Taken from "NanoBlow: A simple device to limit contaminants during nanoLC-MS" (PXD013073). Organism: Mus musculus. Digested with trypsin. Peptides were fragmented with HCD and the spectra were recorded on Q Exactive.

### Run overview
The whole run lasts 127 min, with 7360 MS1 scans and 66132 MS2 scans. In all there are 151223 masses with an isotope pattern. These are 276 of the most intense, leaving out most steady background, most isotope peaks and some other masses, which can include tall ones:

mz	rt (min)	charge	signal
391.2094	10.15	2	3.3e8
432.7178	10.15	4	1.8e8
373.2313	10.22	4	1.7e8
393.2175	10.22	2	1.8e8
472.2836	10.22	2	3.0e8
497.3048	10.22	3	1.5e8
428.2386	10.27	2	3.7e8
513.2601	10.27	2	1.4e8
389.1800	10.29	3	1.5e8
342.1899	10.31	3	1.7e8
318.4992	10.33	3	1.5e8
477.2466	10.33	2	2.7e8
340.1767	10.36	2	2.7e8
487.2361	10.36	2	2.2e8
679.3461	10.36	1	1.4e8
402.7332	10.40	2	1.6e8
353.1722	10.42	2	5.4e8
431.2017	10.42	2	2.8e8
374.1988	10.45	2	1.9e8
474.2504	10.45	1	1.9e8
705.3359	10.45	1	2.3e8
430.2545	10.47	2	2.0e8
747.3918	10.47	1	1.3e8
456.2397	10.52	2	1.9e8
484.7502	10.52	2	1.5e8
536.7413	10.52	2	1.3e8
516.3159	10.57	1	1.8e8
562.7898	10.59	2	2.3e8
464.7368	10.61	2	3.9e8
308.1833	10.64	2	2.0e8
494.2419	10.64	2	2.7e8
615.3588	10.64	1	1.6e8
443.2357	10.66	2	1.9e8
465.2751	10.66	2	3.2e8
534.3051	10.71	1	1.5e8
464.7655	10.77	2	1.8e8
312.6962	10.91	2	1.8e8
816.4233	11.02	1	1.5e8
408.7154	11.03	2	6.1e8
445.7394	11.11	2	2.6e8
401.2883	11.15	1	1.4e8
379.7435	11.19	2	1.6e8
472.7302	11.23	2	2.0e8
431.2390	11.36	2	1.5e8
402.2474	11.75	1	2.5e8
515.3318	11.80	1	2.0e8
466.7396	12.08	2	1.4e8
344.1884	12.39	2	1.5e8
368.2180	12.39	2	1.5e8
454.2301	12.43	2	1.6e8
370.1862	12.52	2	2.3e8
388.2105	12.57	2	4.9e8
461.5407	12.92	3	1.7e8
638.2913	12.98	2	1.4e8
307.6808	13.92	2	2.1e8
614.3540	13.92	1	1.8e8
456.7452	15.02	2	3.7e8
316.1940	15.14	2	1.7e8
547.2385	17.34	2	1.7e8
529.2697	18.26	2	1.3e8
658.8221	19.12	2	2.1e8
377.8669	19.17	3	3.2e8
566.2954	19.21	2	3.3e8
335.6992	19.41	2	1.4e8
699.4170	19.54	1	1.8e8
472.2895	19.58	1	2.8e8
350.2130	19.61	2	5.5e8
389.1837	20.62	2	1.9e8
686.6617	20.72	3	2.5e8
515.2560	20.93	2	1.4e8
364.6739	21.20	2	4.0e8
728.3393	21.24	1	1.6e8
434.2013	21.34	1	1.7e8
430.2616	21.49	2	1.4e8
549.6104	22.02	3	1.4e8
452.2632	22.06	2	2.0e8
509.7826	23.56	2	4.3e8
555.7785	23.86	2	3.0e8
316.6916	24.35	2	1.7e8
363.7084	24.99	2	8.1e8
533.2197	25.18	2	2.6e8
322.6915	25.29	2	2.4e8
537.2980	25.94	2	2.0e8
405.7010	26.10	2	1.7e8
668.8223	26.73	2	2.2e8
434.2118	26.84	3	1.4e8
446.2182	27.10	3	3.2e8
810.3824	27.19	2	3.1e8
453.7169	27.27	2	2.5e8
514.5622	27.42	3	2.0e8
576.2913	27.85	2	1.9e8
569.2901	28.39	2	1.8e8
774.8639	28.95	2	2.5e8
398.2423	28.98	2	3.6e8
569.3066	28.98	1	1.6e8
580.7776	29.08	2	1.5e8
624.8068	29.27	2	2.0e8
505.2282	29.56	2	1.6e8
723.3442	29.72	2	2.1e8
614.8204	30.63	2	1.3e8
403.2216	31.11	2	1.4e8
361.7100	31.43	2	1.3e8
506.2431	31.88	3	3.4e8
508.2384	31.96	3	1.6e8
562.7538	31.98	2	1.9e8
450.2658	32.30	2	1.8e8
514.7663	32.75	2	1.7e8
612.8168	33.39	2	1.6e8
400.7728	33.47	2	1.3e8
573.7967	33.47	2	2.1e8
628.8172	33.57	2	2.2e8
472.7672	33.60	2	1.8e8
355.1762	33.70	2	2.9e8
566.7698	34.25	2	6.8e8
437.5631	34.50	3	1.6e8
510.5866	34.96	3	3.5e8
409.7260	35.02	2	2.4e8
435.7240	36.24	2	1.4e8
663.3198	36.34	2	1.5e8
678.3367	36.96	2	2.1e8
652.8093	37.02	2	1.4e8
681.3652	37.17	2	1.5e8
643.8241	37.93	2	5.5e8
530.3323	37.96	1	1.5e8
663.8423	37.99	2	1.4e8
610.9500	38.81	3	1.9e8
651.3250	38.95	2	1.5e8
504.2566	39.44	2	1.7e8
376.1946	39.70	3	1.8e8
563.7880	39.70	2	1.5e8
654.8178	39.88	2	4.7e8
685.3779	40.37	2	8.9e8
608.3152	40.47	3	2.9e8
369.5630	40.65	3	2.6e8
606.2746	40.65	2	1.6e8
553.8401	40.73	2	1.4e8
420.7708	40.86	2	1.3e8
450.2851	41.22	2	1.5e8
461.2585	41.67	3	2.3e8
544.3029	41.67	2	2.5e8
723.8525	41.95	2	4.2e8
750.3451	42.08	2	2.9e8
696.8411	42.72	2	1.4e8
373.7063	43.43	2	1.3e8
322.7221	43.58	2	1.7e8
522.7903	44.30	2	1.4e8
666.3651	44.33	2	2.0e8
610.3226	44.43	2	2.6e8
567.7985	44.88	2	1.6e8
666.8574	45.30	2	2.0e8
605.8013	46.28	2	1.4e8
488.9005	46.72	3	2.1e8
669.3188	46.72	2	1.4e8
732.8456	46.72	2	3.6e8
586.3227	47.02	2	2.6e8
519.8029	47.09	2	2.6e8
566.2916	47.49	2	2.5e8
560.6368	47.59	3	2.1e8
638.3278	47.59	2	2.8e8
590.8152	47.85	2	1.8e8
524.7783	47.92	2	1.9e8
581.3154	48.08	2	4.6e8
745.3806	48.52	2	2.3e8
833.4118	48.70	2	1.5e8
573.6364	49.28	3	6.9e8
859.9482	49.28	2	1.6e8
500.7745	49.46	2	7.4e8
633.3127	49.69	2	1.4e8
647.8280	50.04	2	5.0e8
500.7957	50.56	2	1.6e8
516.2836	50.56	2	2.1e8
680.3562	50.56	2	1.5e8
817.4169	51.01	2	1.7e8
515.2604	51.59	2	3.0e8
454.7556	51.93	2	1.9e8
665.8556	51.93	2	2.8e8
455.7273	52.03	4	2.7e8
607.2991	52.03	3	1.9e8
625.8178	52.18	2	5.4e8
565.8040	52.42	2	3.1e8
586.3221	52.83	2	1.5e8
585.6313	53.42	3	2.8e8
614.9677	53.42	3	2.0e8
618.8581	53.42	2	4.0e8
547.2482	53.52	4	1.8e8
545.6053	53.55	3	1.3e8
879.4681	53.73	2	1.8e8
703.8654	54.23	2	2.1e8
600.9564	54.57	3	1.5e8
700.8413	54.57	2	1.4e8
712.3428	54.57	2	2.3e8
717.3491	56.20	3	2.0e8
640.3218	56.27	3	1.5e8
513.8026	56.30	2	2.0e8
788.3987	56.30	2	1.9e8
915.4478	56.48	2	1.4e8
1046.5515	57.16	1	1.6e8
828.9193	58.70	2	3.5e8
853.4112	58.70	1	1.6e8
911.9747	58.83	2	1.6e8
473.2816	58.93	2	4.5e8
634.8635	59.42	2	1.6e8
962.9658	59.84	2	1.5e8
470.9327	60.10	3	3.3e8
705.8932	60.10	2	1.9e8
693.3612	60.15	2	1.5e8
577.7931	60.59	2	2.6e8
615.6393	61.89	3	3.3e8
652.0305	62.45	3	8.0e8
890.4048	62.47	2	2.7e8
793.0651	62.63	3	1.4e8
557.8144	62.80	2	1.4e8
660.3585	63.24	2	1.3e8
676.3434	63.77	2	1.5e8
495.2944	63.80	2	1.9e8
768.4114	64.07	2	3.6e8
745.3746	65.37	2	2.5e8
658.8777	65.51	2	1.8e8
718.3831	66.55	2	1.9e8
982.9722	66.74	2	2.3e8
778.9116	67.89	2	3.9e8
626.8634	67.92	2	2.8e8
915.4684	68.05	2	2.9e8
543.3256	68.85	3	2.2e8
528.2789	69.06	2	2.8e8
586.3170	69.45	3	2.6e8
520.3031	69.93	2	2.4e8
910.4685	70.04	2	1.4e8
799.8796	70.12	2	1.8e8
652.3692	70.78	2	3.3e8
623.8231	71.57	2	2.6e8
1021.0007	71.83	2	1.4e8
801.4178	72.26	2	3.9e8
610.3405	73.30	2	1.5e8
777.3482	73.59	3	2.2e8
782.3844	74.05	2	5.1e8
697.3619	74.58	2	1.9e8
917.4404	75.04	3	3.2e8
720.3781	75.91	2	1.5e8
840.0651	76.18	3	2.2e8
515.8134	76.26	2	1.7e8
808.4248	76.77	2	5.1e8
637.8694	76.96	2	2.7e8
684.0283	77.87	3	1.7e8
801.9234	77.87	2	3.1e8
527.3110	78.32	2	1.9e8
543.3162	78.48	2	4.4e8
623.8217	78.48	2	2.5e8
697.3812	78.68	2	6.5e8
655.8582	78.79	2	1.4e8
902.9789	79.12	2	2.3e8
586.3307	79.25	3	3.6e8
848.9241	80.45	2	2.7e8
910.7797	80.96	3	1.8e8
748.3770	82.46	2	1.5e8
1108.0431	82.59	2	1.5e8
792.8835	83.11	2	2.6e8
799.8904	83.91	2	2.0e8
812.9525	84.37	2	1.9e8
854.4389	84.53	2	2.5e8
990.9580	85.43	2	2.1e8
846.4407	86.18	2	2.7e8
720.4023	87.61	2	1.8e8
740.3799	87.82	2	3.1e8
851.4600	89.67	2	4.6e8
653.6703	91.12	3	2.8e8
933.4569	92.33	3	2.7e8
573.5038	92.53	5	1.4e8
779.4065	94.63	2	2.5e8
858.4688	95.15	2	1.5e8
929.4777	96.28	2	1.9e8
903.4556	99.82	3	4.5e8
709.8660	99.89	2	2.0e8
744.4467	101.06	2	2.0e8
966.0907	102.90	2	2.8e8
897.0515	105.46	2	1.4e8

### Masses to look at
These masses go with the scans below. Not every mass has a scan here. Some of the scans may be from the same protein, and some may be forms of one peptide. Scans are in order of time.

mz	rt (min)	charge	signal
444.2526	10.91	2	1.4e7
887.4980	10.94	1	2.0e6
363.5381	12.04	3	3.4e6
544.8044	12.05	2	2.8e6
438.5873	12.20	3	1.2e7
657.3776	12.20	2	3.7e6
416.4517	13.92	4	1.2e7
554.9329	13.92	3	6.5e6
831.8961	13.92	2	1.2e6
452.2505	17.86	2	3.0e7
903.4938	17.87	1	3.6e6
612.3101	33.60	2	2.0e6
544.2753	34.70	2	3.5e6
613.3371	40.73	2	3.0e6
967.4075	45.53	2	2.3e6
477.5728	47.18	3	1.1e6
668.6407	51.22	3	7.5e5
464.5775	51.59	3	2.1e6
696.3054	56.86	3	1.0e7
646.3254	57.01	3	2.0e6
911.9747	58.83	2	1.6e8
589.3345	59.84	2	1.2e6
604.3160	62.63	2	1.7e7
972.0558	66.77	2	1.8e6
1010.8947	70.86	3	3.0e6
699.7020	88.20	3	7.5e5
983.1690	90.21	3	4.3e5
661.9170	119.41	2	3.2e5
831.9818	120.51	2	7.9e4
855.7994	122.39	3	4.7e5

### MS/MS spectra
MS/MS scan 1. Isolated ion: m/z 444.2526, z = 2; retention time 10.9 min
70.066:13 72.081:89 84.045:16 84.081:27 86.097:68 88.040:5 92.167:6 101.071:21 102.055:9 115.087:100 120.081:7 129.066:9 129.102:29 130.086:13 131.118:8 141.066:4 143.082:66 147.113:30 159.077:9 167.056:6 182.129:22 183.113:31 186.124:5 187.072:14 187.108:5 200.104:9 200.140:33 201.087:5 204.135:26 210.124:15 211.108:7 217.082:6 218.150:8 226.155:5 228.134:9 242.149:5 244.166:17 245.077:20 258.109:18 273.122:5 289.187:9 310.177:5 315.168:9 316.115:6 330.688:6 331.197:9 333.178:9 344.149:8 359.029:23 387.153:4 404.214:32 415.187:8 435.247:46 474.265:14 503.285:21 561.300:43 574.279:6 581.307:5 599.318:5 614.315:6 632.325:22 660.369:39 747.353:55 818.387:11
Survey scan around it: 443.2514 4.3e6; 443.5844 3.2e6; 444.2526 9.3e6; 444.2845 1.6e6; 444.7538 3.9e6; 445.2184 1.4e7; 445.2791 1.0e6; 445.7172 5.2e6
Best candidate: QVVSGQAAK 0.99
What each peak is:
72.081: imm. V
84.045: imm. Q-NH3
84.081: imm. K-NH3
101.071: a1
129.102: y1-H2O
130.086: y1-NH3
147.113: y1
200.140: a2
210.124: b2-H2O
211.108: b2-NH3
218.150: y2
228.134: b2
273.122: int. SGQ
289.187: y3
310.177: b3-NH3
330.688: y7^2+
435.247: prec-H2O^2+
474.265: y5
561.300: y6
581.307: b6-H2O
599.318: b6
660.369: y7
Probable co-eluting peptide: AADEVAEGK (2+), giving b2 143.082, y2 204.135, b3 258.109, y3 333.178, b4 387.153, y4 404.214, y5 503.285, y6 632.325, y7 747.353, y8 818.387

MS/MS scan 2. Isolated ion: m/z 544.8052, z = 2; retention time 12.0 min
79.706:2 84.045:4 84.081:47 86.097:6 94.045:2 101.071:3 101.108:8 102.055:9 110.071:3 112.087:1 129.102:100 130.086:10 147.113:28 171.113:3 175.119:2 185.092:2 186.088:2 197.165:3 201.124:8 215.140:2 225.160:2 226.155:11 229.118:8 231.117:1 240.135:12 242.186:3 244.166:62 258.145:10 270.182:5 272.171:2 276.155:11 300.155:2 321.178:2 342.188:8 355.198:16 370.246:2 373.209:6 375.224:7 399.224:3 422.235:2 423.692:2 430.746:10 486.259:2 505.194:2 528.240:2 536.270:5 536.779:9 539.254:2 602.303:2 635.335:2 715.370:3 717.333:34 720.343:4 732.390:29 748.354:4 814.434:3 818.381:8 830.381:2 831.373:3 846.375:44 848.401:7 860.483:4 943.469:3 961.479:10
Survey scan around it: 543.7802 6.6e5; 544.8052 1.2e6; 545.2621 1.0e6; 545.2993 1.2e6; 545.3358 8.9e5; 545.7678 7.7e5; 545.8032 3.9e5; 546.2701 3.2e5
Best candidate: VEKPSVQSSK 0.95
What each peak is:
84.045: imm. E-H2O
84.081: imm. K-NH3
101.071: imm. Q
101.108: imm. K
102.055: imm. E
129.102: y1-H2O
130.086: y1-NH3
147.113: y1
201.124: a2
229.118: b2
321.178: y3
422.235: y8-NH3^2+
430.746: y8^2+
486.259: y9-H2O^2+
635.335: y6
732.390: y7
860.483: y8

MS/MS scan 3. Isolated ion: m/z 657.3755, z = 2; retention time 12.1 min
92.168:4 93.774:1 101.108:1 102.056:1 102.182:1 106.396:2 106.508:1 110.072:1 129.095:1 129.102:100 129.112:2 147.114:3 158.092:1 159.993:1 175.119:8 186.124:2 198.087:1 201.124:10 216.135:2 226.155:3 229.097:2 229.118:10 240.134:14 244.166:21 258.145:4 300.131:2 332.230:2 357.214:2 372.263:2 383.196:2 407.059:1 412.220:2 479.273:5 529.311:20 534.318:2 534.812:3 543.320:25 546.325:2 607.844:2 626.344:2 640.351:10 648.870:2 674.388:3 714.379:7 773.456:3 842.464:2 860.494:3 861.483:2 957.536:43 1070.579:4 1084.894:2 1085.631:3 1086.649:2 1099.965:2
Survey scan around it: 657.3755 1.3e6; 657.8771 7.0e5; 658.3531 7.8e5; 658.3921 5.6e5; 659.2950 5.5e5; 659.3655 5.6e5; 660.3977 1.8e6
Relative to scan 2, this peptide measures about 225.14 Da heavier. Shared peaks include that scan's b2 and y1. Shifted by that mass, divided by the ion's charge: scan 2's y3 to 546.325 (y5 here), y6 to 860.494 (y8 here), y7 to 957.536 (y9 here), y8 to 1085.631 (y10 here), y8^2+ to 543.320 (y10^2+ here).
Best candidate: VEKPSVQSSKPK 0.99
What each peak is:
101.108: imm. K
102.056: imm. E
129.102: y1-H2O
147.114: y1
201.124: a2
216.135: int. SK
226.155: y2-H2O
229.118: b2
240.134: int. EK-H2O
244.166: y2
258.145: int. EK
357.214: b3
372.263: y3
412.220: int. PSVQ
479.273: y9^2+
534.318: y10-H2O^2+
534.812: y10-NH3^2+
543.320: y10^2+
546.325: y5
607.844: y11^2+
648.870: prec-NH3^2+
674.388: y6
773.456: y7
842.464: y8-H2O
860.494: y8
957.536: y9
1070.579: b10
1085.631: y10

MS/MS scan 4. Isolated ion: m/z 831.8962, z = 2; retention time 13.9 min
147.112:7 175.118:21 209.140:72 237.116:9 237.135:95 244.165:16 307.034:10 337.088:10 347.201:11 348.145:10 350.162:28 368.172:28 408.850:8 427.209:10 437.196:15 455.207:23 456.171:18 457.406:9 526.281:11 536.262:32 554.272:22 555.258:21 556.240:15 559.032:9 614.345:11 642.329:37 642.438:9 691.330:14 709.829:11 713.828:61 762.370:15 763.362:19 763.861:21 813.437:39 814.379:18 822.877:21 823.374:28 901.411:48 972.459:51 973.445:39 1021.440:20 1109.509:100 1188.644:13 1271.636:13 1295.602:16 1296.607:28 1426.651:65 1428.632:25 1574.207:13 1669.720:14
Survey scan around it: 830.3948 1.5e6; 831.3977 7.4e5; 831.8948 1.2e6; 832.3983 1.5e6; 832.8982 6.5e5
Best candidate: HVMSVHASGDASHTAR 0.99
What each peak is:
175.118: y1
209.140: a2
237.135: b2
347.201: y3
350.162: b3-H2O
368.172: b3
427.209: a4
437.196: b4-H2O
455.207: b4
526.281: a5
536.262: b5-H2O
554.272: b5
555.258: y11^2+
642.329: y6
691.330: b6
713.828: y14^2+
762.370: b7
763.362: y15^2+
763.861: y15^2+ isotope
814.379: y8
822.877: prec-H2O^2+
823.374: prec-NH3^2+
901.411: y9
972.459: y10
1021.440: b10
1109.509: y11
1295.602: y13
1426.651: y14

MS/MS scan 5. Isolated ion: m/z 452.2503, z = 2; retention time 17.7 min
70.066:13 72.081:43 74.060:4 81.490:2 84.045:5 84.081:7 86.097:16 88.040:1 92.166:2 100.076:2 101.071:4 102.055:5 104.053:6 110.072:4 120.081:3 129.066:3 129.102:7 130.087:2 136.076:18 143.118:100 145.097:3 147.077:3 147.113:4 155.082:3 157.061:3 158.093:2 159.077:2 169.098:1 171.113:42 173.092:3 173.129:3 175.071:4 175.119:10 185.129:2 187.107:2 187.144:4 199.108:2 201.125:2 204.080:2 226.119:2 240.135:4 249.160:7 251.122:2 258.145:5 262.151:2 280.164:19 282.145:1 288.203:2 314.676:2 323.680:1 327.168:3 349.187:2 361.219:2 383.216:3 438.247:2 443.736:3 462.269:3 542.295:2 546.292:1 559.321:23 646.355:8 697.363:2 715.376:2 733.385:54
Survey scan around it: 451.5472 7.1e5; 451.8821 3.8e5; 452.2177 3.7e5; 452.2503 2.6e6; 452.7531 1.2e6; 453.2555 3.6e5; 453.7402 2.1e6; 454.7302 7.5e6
Best candidate: AVSSPTVSR 0.99
What each peak is:
70.066: imm. P
72.081: imm. V
74.060: imm. T
143.118: a2
147.077: int. SS-CO
157.061: int. SS-H2O
158.093: y1-NH3
169.098: int. VS-H2O
171.113: b2
173.129: int. TV-CO
175.071: int. SS
175.119: y1
187.107: int. VS
199.108: int. PT
201.125: int. TV
240.135: b3-H2O
258.145: b3
262.151: y2
280.164: y5^2+
314.676: y6-H2O^2+
323.680: y6^2+
327.168: b4-H2O
361.219: y3
443.736: prec-NH3^2+
462.269: y4
542.295: y5-NH3
559.321: y5
646.355: y6
715.376: y7-H2O
733.385: y7

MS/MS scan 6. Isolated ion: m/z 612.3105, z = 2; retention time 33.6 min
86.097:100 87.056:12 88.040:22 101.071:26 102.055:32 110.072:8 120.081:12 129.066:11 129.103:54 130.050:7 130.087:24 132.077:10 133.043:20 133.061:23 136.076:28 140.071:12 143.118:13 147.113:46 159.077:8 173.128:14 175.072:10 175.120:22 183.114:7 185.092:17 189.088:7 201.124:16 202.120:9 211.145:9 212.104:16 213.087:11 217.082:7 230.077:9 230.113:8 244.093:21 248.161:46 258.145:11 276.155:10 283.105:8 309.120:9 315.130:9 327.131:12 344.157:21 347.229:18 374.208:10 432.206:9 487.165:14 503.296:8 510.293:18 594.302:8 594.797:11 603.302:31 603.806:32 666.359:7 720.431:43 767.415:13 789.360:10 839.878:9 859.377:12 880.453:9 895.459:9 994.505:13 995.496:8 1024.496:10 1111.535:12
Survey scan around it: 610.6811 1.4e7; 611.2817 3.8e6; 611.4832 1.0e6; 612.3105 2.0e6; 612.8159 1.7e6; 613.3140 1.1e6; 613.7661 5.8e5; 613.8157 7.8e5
Best candidate: QTNC(cam)PLYVTK 0.99
What each peak is:
86.097: imm. L/I
87.056: imm. N
101.071: a1
129.103: y1-H2O
130.087: y1-NH3
133.043: imm. C(cam)
136.076: imm. Y
147.113: y1
173.128: int. VT-CO
183.114: int. VT-H2O
201.124: int. VT
202.120: a2
211.145: int. PL
212.104: b2-H2O
213.087: b2-NH3
230.113: b2
248.161: y2
327.131: b3-NH3
344.157: b3
347.229: y3
374.208: int. PLY
487.165: b4-NH3
510.293: y4
603.302: prec-H2O^2+
603.806: prec-H2O^2+ isotope
720.431: y6
859.377: b7-H2O
880.453: y7
994.505: y8

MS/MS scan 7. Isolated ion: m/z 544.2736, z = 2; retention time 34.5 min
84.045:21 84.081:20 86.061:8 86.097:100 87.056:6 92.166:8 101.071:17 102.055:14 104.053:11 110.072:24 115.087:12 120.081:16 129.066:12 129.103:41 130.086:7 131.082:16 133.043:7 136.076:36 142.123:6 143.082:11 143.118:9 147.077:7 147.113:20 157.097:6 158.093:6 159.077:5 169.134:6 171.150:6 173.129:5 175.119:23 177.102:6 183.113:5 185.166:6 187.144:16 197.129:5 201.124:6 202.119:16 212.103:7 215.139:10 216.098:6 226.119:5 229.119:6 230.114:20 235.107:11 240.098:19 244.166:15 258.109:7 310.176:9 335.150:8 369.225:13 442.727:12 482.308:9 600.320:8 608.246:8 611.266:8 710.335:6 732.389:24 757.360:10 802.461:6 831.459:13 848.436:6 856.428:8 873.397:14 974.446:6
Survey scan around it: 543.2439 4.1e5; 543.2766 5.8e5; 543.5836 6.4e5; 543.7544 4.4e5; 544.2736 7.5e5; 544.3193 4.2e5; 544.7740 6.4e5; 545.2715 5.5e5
Best candidate: LTYVEGDYK 0.99
What each peak is:
84.045: imm. E-H2O
84.081: imm. K-NH3
86.097: imm. L/I
102.055: imm. E
129.103: y1-H2O
130.086: y1-NH3
136.076: imm. Y
147.113: y1
187.144: a2
197.129: b2-H2O
215.139: b2
310.176: y2
611.266: y5
710.335: y6
873.397: y7
974.446: y8

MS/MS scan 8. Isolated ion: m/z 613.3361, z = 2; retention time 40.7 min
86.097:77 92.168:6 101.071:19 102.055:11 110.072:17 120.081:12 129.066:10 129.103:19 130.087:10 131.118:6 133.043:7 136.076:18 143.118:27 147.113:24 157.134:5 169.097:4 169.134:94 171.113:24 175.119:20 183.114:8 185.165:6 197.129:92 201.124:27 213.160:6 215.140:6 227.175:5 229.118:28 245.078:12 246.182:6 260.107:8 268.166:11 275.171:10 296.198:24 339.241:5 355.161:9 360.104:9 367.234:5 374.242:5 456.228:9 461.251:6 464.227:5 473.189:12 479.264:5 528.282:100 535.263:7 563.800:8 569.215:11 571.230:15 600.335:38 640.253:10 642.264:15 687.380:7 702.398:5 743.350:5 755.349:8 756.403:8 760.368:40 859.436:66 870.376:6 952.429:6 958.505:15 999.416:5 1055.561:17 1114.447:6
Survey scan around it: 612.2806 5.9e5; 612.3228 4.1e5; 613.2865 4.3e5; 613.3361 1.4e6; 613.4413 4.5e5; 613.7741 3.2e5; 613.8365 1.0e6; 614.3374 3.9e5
Best candidate: VAPVVC(cam)PEQVK 0.99
What each peak is:
101.071: imm. Q
102.055: imm. E
129.103: y1-H2O
130.087: y1-NH3
133.043: imm. C(cam)
143.118: a2
147.113: y1
171.113: b2
246.182: y2
268.166: b3
296.198: int. PVV
339.241: a4
355.161: int. PEQ
367.234: b4
374.242: y3
456.228: int. PVVC(cam)
528.282: y9^2+
563.800: y10^2+
600.335: y5
760.368: y6
859.436: y7
958.505: y8
1055.561: y9

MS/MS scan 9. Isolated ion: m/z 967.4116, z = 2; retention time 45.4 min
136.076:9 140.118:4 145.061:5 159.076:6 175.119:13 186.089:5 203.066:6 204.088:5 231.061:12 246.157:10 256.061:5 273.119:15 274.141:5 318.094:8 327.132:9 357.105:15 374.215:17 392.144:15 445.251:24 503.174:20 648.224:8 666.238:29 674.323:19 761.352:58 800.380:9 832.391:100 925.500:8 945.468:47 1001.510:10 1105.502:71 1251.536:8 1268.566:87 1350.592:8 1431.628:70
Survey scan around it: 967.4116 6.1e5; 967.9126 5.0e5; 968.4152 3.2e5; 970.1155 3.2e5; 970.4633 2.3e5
Best candidate: DDSGQYYC(cam)IASNDAGAAR 0.99
What each peak is:
136.076: imm. Y
145.061: int. SG
159.076: int. AS
175.119: y1
186.089: int. GQ
203.066: a2
231.061: b2
246.157: y2
273.119: int. SGQ
318.094: b3
327.132: int. YY
357.105: b4-H2O
374.215: y4
445.251: y5
503.174: b5
648.224: b6-H2O
666.238: b6
674.323: y7
761.352: y8
832.391: y9
945.468: y10
1105.502: y11
1251.536: y12-NH3
1268.566: y12
1431.628: y13

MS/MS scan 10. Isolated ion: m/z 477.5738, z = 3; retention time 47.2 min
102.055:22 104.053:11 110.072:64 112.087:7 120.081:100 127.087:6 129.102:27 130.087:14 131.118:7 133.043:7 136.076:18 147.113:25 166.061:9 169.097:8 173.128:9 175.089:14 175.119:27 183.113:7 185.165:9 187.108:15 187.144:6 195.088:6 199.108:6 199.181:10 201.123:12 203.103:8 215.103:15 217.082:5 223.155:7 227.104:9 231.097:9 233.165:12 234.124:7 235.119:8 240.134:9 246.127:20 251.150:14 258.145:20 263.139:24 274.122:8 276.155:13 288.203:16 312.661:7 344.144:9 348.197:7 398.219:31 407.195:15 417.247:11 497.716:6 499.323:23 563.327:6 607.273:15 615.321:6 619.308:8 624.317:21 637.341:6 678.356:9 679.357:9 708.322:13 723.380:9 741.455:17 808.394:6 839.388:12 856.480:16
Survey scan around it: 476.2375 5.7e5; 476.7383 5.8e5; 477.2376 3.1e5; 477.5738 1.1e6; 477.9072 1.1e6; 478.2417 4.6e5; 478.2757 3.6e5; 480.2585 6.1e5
Best candidate: FLHPEVTEAMEK 0.99
What each peak is:
102.055: imm. E
104.053: imm. M
110.072: imm. H
120.081: imm. F
129.102: y1-H2O
130.087: y1-NH3
147.113: y1
173.128: int. VT-CO
183.113: int. VT-H2O
199.108: int. PE-CO
201.123: int. VT
203.103: int. TE-CO
223.155: int. LH-CO
227.104: int. PE
231.097: int. TE
233.165: a2
235.119: int. HP
251.150: int. LH
258.145: y2-H2O
276.155: y2
312.661: b5^2+
398.219: b3
407.195: y3
607.273: y5
624.317: b5
708.322: y6
723.380: b6

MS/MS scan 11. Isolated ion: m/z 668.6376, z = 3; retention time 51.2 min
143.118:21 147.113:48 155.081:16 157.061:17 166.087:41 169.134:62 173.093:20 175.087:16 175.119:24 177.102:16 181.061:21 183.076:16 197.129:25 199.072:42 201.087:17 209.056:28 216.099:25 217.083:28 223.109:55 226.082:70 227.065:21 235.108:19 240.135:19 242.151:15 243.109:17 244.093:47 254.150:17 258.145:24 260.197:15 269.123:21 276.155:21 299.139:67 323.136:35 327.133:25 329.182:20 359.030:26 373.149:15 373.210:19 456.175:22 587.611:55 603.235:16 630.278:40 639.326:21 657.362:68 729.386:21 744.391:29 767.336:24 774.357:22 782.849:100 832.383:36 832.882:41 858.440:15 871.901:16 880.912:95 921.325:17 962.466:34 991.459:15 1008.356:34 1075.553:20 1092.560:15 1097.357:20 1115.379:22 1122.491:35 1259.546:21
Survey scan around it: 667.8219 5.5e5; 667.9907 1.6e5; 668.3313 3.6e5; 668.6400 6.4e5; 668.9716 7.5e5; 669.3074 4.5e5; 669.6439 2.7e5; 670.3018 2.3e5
Best candidate: ENPVGTFHC(cam)SMSPGNLEK 0.99
What each peak is:
147.113: y1
155.081: int. PG
169.134: int. PV-CO
197.129: int. PV
216.099: a2
226.082: b2-H2O
227.065: b2-NH3
244.093: b2
254.150: int. PVG
258.145: y2-H2O
269.123: int. PGN
276.155: y2
323.136: b3-H2O
329.182: y6^2+
587.611: y16^3+
630.278: y11^2+
639.326: int. PVGTFH
657.362: y6
744.391: y7
782.849: y14^2+
832.383: y15^2+
832.882: y15^2+ isotope
871.901: y16-H2O^2+
880.912: y16^2+
962.466: y9
1122.491: y10
1259.546: y11

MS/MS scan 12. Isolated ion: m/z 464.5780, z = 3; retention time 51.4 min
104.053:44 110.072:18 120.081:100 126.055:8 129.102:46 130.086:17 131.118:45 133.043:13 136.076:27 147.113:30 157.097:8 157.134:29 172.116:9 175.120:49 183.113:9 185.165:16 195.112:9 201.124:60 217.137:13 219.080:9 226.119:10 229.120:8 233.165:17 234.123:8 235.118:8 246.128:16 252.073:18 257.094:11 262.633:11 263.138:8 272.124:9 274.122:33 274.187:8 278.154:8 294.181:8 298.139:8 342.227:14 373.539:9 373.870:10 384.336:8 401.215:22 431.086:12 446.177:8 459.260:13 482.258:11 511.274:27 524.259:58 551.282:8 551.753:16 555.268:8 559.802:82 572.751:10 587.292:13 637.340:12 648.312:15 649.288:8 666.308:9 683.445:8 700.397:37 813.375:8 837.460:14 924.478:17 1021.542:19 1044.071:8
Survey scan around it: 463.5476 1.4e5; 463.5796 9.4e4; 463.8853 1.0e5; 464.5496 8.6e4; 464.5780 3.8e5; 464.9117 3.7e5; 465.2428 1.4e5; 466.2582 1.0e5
Best candidate: IC(cam)PPSSLLPHDR 0.99
What each peak is:
110.072: imm. H
133.043: imm. C(cam)
175.120: y1
246.128: a2
262.633: y4^2+
272.124: int. PSS
274.122: b2
373.539: y10^3+
373.870: y10^3+ isotope
482.258: int. PPSSL
511.274: y9^2+
524.259: y4
551.282: y10-NH3^2+
555.268: b5
559.802: y10^2+
637.340: y5
837.460: y7
924.478: y8
1021.542: y9

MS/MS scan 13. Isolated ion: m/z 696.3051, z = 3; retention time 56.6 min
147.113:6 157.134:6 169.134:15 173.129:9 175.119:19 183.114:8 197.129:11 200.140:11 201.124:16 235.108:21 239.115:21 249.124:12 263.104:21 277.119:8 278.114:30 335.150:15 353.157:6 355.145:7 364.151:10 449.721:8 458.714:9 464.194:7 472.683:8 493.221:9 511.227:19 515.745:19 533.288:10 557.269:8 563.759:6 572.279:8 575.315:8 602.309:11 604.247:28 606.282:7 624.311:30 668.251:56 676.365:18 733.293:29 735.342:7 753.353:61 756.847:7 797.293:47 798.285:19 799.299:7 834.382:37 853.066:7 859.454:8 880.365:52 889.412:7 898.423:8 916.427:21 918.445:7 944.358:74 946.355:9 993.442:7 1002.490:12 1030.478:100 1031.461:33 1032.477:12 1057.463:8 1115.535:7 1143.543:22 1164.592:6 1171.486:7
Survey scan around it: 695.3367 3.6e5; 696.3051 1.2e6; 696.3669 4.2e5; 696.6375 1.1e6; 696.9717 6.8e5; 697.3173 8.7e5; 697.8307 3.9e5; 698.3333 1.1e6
Best candidate: THNSALEYNIFEGM(ox)EC(cam)R 0.99
What each peak is:
175.119: y1
239.115: b2
249.124: int. FE-CO
277.119: int. FE
278.114: int. YN
335.150: y2
353.157: b3
458.714: b8^2+
464.194: y3
472.683: y7^2+
493.221: b5-H2O
511.227: b5
563.759: b10-NH3^2+
572.279: b10^2+
624.311: b6
668.251: y5
733.293: y6-CH4SO
735.342: b7-H2O
753.353: b7
797.293: y6
880.365: y7-CH4SO
916.427: b8
944.358: y7
993.442: y16^2+
1143.543: b10
1171.486: y9

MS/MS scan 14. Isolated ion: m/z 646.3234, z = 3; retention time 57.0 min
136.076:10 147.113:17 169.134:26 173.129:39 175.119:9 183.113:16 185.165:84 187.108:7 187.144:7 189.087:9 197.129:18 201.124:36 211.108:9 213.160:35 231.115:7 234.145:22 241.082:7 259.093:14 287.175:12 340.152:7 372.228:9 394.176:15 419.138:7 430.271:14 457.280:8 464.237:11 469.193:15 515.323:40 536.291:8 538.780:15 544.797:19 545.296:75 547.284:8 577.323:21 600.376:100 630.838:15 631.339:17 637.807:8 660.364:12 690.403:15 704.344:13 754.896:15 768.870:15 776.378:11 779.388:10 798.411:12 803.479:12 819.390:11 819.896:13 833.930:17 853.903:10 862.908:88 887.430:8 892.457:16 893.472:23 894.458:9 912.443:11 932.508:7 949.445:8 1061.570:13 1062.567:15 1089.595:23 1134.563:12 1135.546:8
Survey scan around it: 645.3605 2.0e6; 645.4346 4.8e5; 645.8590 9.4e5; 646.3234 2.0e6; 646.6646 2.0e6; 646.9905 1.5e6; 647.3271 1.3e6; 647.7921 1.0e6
Best candidate: LVSTEC(cam)LTTRPWVC(cam)SK 0.99
What each peak is:
147.113: y1
185.165: a2
213.160: b2
234.145: y2
394.176: y3
704.344: y11^2+
768.870: y12^2+
776.378: y6
819.390: y13^2+
819.896: y13^2+ isotope
853.903: y14-H2O^2+
862.908: y14^2+
912.443: y15^2+
1134.563: y9
Probable co-eluting peptide: EVEELILTESK (2+), giving y4 464.237, y5 577.323, y6 690.403, y9 1061.570

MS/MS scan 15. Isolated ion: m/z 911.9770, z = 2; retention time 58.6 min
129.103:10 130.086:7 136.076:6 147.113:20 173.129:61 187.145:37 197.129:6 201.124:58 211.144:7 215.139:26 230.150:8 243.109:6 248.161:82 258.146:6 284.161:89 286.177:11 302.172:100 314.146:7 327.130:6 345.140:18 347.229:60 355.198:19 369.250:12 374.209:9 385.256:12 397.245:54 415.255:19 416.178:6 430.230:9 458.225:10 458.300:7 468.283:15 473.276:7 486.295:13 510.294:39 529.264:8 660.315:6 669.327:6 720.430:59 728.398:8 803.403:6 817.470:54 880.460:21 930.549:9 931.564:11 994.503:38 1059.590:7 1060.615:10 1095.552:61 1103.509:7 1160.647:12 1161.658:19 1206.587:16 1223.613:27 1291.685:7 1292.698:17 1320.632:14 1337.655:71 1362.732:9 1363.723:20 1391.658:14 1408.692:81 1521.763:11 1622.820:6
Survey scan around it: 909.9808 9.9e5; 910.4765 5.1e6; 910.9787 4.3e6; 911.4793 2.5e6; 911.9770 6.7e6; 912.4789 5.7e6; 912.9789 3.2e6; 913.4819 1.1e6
Compared with scan 6, this peptide measures about 599.33 Da heavier. Shared peaks include scan 6's y1, y2, y3, y4, y6, y7 and y8.
Best candidate: SITIANQTNC(cam)PLYVTK 0.99
What each peak is:
129.103: y1-H2O
130.086: y1-NH3
136.076: imm. Y
147.113: y1
173.129: a2
187.145: int. IT-CO
197.129: int. IT-H2O
201.124: b2
211.144: int. PL
215.139: int. IT
230.150: y2-H2O
243.109: int. NQ
248.161: y2
284.161: b3-H2O
286.177: int. TIA
302.172: b3
314.146: int. ANQ
347.229: y3
374.209: int. PLY
397.245: b4-H2O
415.255: b4
458.300: a5
468.283: b5-H2O
473.276: int. PLYV
486.295: b5
510.294: y4
669.327: y11^2+
720.430: y6
728.398: b7
803.403: y14-NH3^2+
880.460: y7
994.503: y8
1095.552: y9
1103.509: b10
1206.587: y10-NH3
1223.613: y10
1320.632: y11-NH3
1337.655: y11
1391.658: y12-NH3
1408.692: y12
1521.763: y13
1622.820: y14

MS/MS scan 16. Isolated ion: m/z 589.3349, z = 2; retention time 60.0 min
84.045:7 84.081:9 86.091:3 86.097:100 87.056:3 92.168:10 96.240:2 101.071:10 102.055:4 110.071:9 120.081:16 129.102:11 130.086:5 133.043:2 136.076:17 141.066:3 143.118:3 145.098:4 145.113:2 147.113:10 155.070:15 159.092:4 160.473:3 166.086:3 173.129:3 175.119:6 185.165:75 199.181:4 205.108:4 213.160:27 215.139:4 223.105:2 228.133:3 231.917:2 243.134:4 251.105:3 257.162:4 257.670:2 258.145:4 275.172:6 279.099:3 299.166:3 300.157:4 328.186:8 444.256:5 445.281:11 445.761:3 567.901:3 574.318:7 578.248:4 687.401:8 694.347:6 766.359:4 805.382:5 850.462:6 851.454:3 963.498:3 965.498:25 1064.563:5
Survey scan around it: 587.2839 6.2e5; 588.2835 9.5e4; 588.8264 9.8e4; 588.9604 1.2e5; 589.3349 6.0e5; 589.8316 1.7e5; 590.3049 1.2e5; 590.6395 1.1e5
Best candidate: LVDYLEGIQK 0.99
What each peak is:
84.045: imm. E-H2O
84.081: imm. K-NH3
86.097: imm. L/I
101.071: imm. Q
102.055: imm. E
129.102: y1-H2O
130.086: y1-NH3
136.076: imm. Y
147.113: y1
185.165: a2
213.160: b2
215.139: int. LE-CO
243.134: int. LE
251.105: int. DY-CO
257.162: y2-H2O
258.145: y2-NH3
275.172: y2
279.099: int. DY
300.157: int. LEG
328.186: b3
445.281: y4
574.318: y5
687.401: y6
850.462: y7
965.498: y8
1064.563: y9

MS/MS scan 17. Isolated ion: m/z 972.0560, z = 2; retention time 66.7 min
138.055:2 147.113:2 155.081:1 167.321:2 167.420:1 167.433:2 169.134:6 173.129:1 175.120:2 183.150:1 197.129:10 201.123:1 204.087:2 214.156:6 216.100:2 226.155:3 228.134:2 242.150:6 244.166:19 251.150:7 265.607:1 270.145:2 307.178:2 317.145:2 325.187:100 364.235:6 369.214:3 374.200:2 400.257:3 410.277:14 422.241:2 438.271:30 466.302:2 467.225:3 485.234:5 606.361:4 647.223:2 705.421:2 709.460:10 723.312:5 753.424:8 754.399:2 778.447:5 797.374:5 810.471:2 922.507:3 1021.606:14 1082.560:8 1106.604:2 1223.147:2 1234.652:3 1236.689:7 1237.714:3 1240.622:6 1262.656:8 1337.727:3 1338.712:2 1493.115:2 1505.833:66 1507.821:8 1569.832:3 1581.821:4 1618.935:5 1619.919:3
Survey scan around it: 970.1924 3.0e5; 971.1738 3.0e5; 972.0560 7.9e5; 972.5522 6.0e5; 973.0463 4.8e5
Best candidate: PVQIPATSQPSQPVLGVPK 0.99
What each peak is:
147.113: y1
169.134: a2
197.129: b2
214.156: int. QI-CO
216.100: int. SQ
226.155: y2-H2O
228.134: int. VQ
242.150: int. QI
244.166: y2
270.145: int. PAT
307.178: b3-H2O
317.145: int. TSQ
325.187: b3
400.257: y4
410.277: a4
438.271: b4
466.302: int. PVLGV
485.234: int. PATSQ
606.361: b6
709.460: y7
753.424: y15^2+
922.507: b9
1021.606: y10
1234.652: b12
1236.689: y12
1505.833: y15
1618.935: y16

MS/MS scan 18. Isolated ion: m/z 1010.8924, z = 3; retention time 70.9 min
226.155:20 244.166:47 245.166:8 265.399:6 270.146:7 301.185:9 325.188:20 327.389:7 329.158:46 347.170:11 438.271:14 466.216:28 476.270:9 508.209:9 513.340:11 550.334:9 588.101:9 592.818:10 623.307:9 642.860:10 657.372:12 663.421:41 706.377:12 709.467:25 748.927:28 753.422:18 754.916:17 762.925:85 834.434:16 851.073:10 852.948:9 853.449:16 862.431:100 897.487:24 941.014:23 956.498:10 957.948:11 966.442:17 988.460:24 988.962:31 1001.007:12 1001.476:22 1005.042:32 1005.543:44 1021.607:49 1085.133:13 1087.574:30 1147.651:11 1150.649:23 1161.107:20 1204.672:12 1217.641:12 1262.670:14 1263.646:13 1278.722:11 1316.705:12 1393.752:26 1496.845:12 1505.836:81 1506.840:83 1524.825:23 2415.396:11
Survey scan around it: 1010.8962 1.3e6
Best candidate: RGDHPWIPKPVQIPATSQPSQPVLGVPK picked at isotope +1 0.90
What each peak is:
226.155: y2-H2O
244.166: y2
270.146: int. PAT
325.188: int. PVQ
329.158: b3
438.271: int. PVQI
466.216: b4
513.340: y5
550.334: int. PKPVQ
592.818: b10^2+
663.421: int. PKPVQI
706.377: b12^2+
709.467: y7
753.422: y15^2+
762.925: b13^2+
834.434: a7
862.431: b7
897.487: b16^2+
941.014: b17^2+
1005.042: b18^2+
1005.543: b18^2+ isotope
1021.607: y10
1087.574: b9
1161.107: b21^2+
1393.752: b26^2+
1496.845: a13
1505.836: y15
1506.840: b13-H2O
1524.825: b13

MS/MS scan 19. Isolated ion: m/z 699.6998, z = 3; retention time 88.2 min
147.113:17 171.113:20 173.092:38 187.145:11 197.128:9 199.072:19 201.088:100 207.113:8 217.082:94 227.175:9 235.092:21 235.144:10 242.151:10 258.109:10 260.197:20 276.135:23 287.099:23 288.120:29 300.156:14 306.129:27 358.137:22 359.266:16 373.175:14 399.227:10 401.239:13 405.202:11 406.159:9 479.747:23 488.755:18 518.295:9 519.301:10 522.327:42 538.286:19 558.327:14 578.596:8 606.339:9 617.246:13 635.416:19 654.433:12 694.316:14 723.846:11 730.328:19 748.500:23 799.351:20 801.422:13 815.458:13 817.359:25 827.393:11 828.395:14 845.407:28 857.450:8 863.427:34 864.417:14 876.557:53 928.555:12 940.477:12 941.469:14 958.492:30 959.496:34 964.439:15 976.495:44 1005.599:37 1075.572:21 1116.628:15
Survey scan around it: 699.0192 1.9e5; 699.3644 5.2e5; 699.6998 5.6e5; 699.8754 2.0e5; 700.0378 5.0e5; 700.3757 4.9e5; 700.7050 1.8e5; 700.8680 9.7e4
Best candidate: DKEDELSFQEGAIIYVIK 0.99
What each peak is:
147.113: y1
242.151: int. GAI
258.109: int. EGA
260.197: y2
359.266: y3
373.175: b3
522.327: y4
558.327: y10-H2O^2+
617.246: b5
635.416: y5
730.328: b6
748.500: y6
799.351: b7-H2O
817.359: b7
876.557: y8
1005.599: y9
1116.628: y10-NH3

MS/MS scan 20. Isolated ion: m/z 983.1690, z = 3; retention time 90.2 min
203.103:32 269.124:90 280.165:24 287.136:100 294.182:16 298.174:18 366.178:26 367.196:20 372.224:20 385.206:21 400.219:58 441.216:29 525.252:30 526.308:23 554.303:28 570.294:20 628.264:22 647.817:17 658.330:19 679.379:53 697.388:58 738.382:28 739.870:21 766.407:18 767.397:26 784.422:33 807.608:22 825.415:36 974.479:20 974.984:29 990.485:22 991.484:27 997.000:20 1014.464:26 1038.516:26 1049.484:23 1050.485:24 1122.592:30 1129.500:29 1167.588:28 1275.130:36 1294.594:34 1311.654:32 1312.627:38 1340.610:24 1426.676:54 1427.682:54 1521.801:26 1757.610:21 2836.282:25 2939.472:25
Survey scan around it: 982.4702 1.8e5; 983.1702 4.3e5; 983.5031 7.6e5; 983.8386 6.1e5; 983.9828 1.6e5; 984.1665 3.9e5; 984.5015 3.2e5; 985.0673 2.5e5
Best candidate: GTQLPTVSPSPPVM(ox)IPTVPHTEYIEGSP 0.90
What each peak is:
203.103: y2
269.124: b3-H2O
280.165: int. PTV-H2O
287.136: b3
294.182: int. PPV
298.174: int. PTV
372.224: a4
385.206: int. PTVS
400.219: b4
441.216: int. PPVM(ox)
554.303: int. PPVM(ox)I
679.379: b7-H2O
697.388: b7
766.407: b8-H2O
767.397: b8-NH3
784.422: b8
990.485: y18^2+
1014.464: y9-H2O
1426.676: y13
1427.682: y13 isotope
1521.801: b15

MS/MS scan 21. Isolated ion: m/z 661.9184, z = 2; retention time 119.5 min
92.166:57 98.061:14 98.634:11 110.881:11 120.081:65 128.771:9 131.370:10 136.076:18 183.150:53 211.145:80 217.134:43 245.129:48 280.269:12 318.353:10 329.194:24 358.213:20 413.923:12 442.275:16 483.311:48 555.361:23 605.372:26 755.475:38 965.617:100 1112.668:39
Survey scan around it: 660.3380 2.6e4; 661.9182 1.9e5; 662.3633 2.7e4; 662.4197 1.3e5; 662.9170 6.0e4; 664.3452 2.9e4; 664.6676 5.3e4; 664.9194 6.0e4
Best candidate: IPFPLSLILPGR 0.99
What each peak is:
120.081: imm. F
183.150: a2
211.145: b2
217.134: int. PF-CO
245.129: int. PF
329.194: y3
358.213: b3
442.275: y4
483.311: y9^2+
555.361: y5
605.372: y11^2+
755.475: y7
965.617: y9

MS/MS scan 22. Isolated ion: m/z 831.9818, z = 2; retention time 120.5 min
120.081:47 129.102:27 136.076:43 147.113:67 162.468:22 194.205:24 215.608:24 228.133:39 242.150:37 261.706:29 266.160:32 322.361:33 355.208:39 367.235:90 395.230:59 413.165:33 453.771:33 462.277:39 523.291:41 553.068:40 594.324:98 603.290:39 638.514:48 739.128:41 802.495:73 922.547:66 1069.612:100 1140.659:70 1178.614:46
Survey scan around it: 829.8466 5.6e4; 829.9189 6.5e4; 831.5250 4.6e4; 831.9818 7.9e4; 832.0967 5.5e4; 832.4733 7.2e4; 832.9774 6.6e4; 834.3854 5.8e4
Best candidate: (pyro)-QLGLQAFLQNLVAHK 0.90
What each peak is:
120.081: imm. F
129.102: y1-H2O
147.113: y1
228.133: int. NL
242.150: int. LQ
266.160: y2-H2O
355.208: y3
367.235: a4
395.230: b4
523.291: b5
594.324: b6
922.547: y8
1069.612: y9
1140.659: y10

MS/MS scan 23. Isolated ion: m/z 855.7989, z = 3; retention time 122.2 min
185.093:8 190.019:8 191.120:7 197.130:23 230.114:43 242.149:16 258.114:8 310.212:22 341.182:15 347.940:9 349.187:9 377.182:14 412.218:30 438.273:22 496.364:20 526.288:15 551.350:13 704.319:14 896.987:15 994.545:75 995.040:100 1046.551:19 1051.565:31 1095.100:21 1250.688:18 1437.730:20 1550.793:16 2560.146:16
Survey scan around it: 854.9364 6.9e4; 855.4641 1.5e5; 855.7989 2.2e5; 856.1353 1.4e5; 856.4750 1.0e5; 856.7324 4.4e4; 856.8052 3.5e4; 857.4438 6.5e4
Best candidate: TGAFSIPVIQIVYETLKDQQEGK picked at isotope +1 0.50 or TGAFSIPVIQ(deam)IVYETLKDQQEGK 0.35 or none of these 0.15
What each peak is under the best match:
230.114: b3
310.212: int. IPV
349.187: a4
377.182: b4
438.273: int. PVIQ
704.319: y6
994.545: y17^2+
995.040: y17^2+ isotope
1046.551: y9
1437.730: y12
1550.793: y13

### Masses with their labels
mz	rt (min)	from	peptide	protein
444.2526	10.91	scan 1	QVVSGQAAK	Map6
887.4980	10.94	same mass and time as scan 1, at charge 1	QVVSGQAAK	Map6
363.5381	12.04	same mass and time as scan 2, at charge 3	VEKPSVQSSK	Map6
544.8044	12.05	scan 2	VEKPSVQSSK	Map6
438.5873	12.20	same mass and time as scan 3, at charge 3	VEKPSVQSSKPK	Map6
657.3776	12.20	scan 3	VEKPSVQSSKPK	Map6
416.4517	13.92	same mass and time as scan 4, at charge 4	HVMSVHASGDASHTAR	Epb41l3
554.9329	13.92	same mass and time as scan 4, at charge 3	HVMSVHASGDASHTAR	Epb41l3
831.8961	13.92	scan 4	HVMSVHASGDASHTAR	Epb41l3
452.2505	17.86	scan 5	AVSSPTVSR	Tppp
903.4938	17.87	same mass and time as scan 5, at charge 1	AVSSPTVSR	Tppp
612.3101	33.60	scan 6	QTNC(cam)PLYVTK	Dpysl2 (or a close relative)
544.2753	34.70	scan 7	LTYVEGDYK	Ttc7b
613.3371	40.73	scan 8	VAPVVC(cam)PEQVK	Impact
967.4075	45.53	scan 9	DDSGQYYC(cam)IASNDAGAAR	Jam3
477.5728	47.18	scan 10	FLHPEVTEAMEK	Ubl4a
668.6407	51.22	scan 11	ENPVGTFHC(cam)SMSPGNLEK	Ptpn9
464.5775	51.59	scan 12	IC(cam)PPSSLLPHDR	Kctd16
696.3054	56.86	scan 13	THNSALEYNIFEGM(ox)EC(cam)R	Dpysl2
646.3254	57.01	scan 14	LVSTEC(cam)LTTRPWVC(cam)SK	Clec2l
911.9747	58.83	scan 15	SITIANQTNC(cam)PLYVTK	Dpysl2
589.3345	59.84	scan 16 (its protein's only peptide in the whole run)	LVDYLEGIQK	Coa7 (rests on one peptide)
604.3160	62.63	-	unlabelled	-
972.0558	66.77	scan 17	PVQIPATSQPSQPVLGVPK	Map6
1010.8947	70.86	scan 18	RGDHPWIPKPVQIPATSQPSQPVLGVPK picked at isotope +1	Map6
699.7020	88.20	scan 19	DKEDELSFQEGAIIYVIK	Abi2
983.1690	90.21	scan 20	GTQLPTVSPSPPVM(ox)IPTVPHTEYIEGSP	Map6
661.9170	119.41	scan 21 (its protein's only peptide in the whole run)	IPFPLSLILPGR	Mtx3 (rests on one peptide)
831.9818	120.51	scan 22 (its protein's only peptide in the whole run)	(pyro)-QLGLQAFLQNLVAHK	Snx16 (rests on one peptide)
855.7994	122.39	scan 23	TGAFSIPVIQIVYETLKDQQEGK picked at isotope +1 (uncertain)	Ddx1

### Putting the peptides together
- Scans 1, 2, 3, 17, 18 and 20: 6 peptides of Microtubule-associated protein 6 (Map6, Q7TSJ2). These scans cover residues 166-193, 503-514, 530-538 and 879-906 of its 906 residues.
- Scans 6, 13 and 15: 3 peptides of Dihydropyrimidinase-related protein 2 (Dpysl2, O08553). These scans cover residues 239-254 and 424-440 of its 572 residues. 1 of the peptides could also come from a close relative.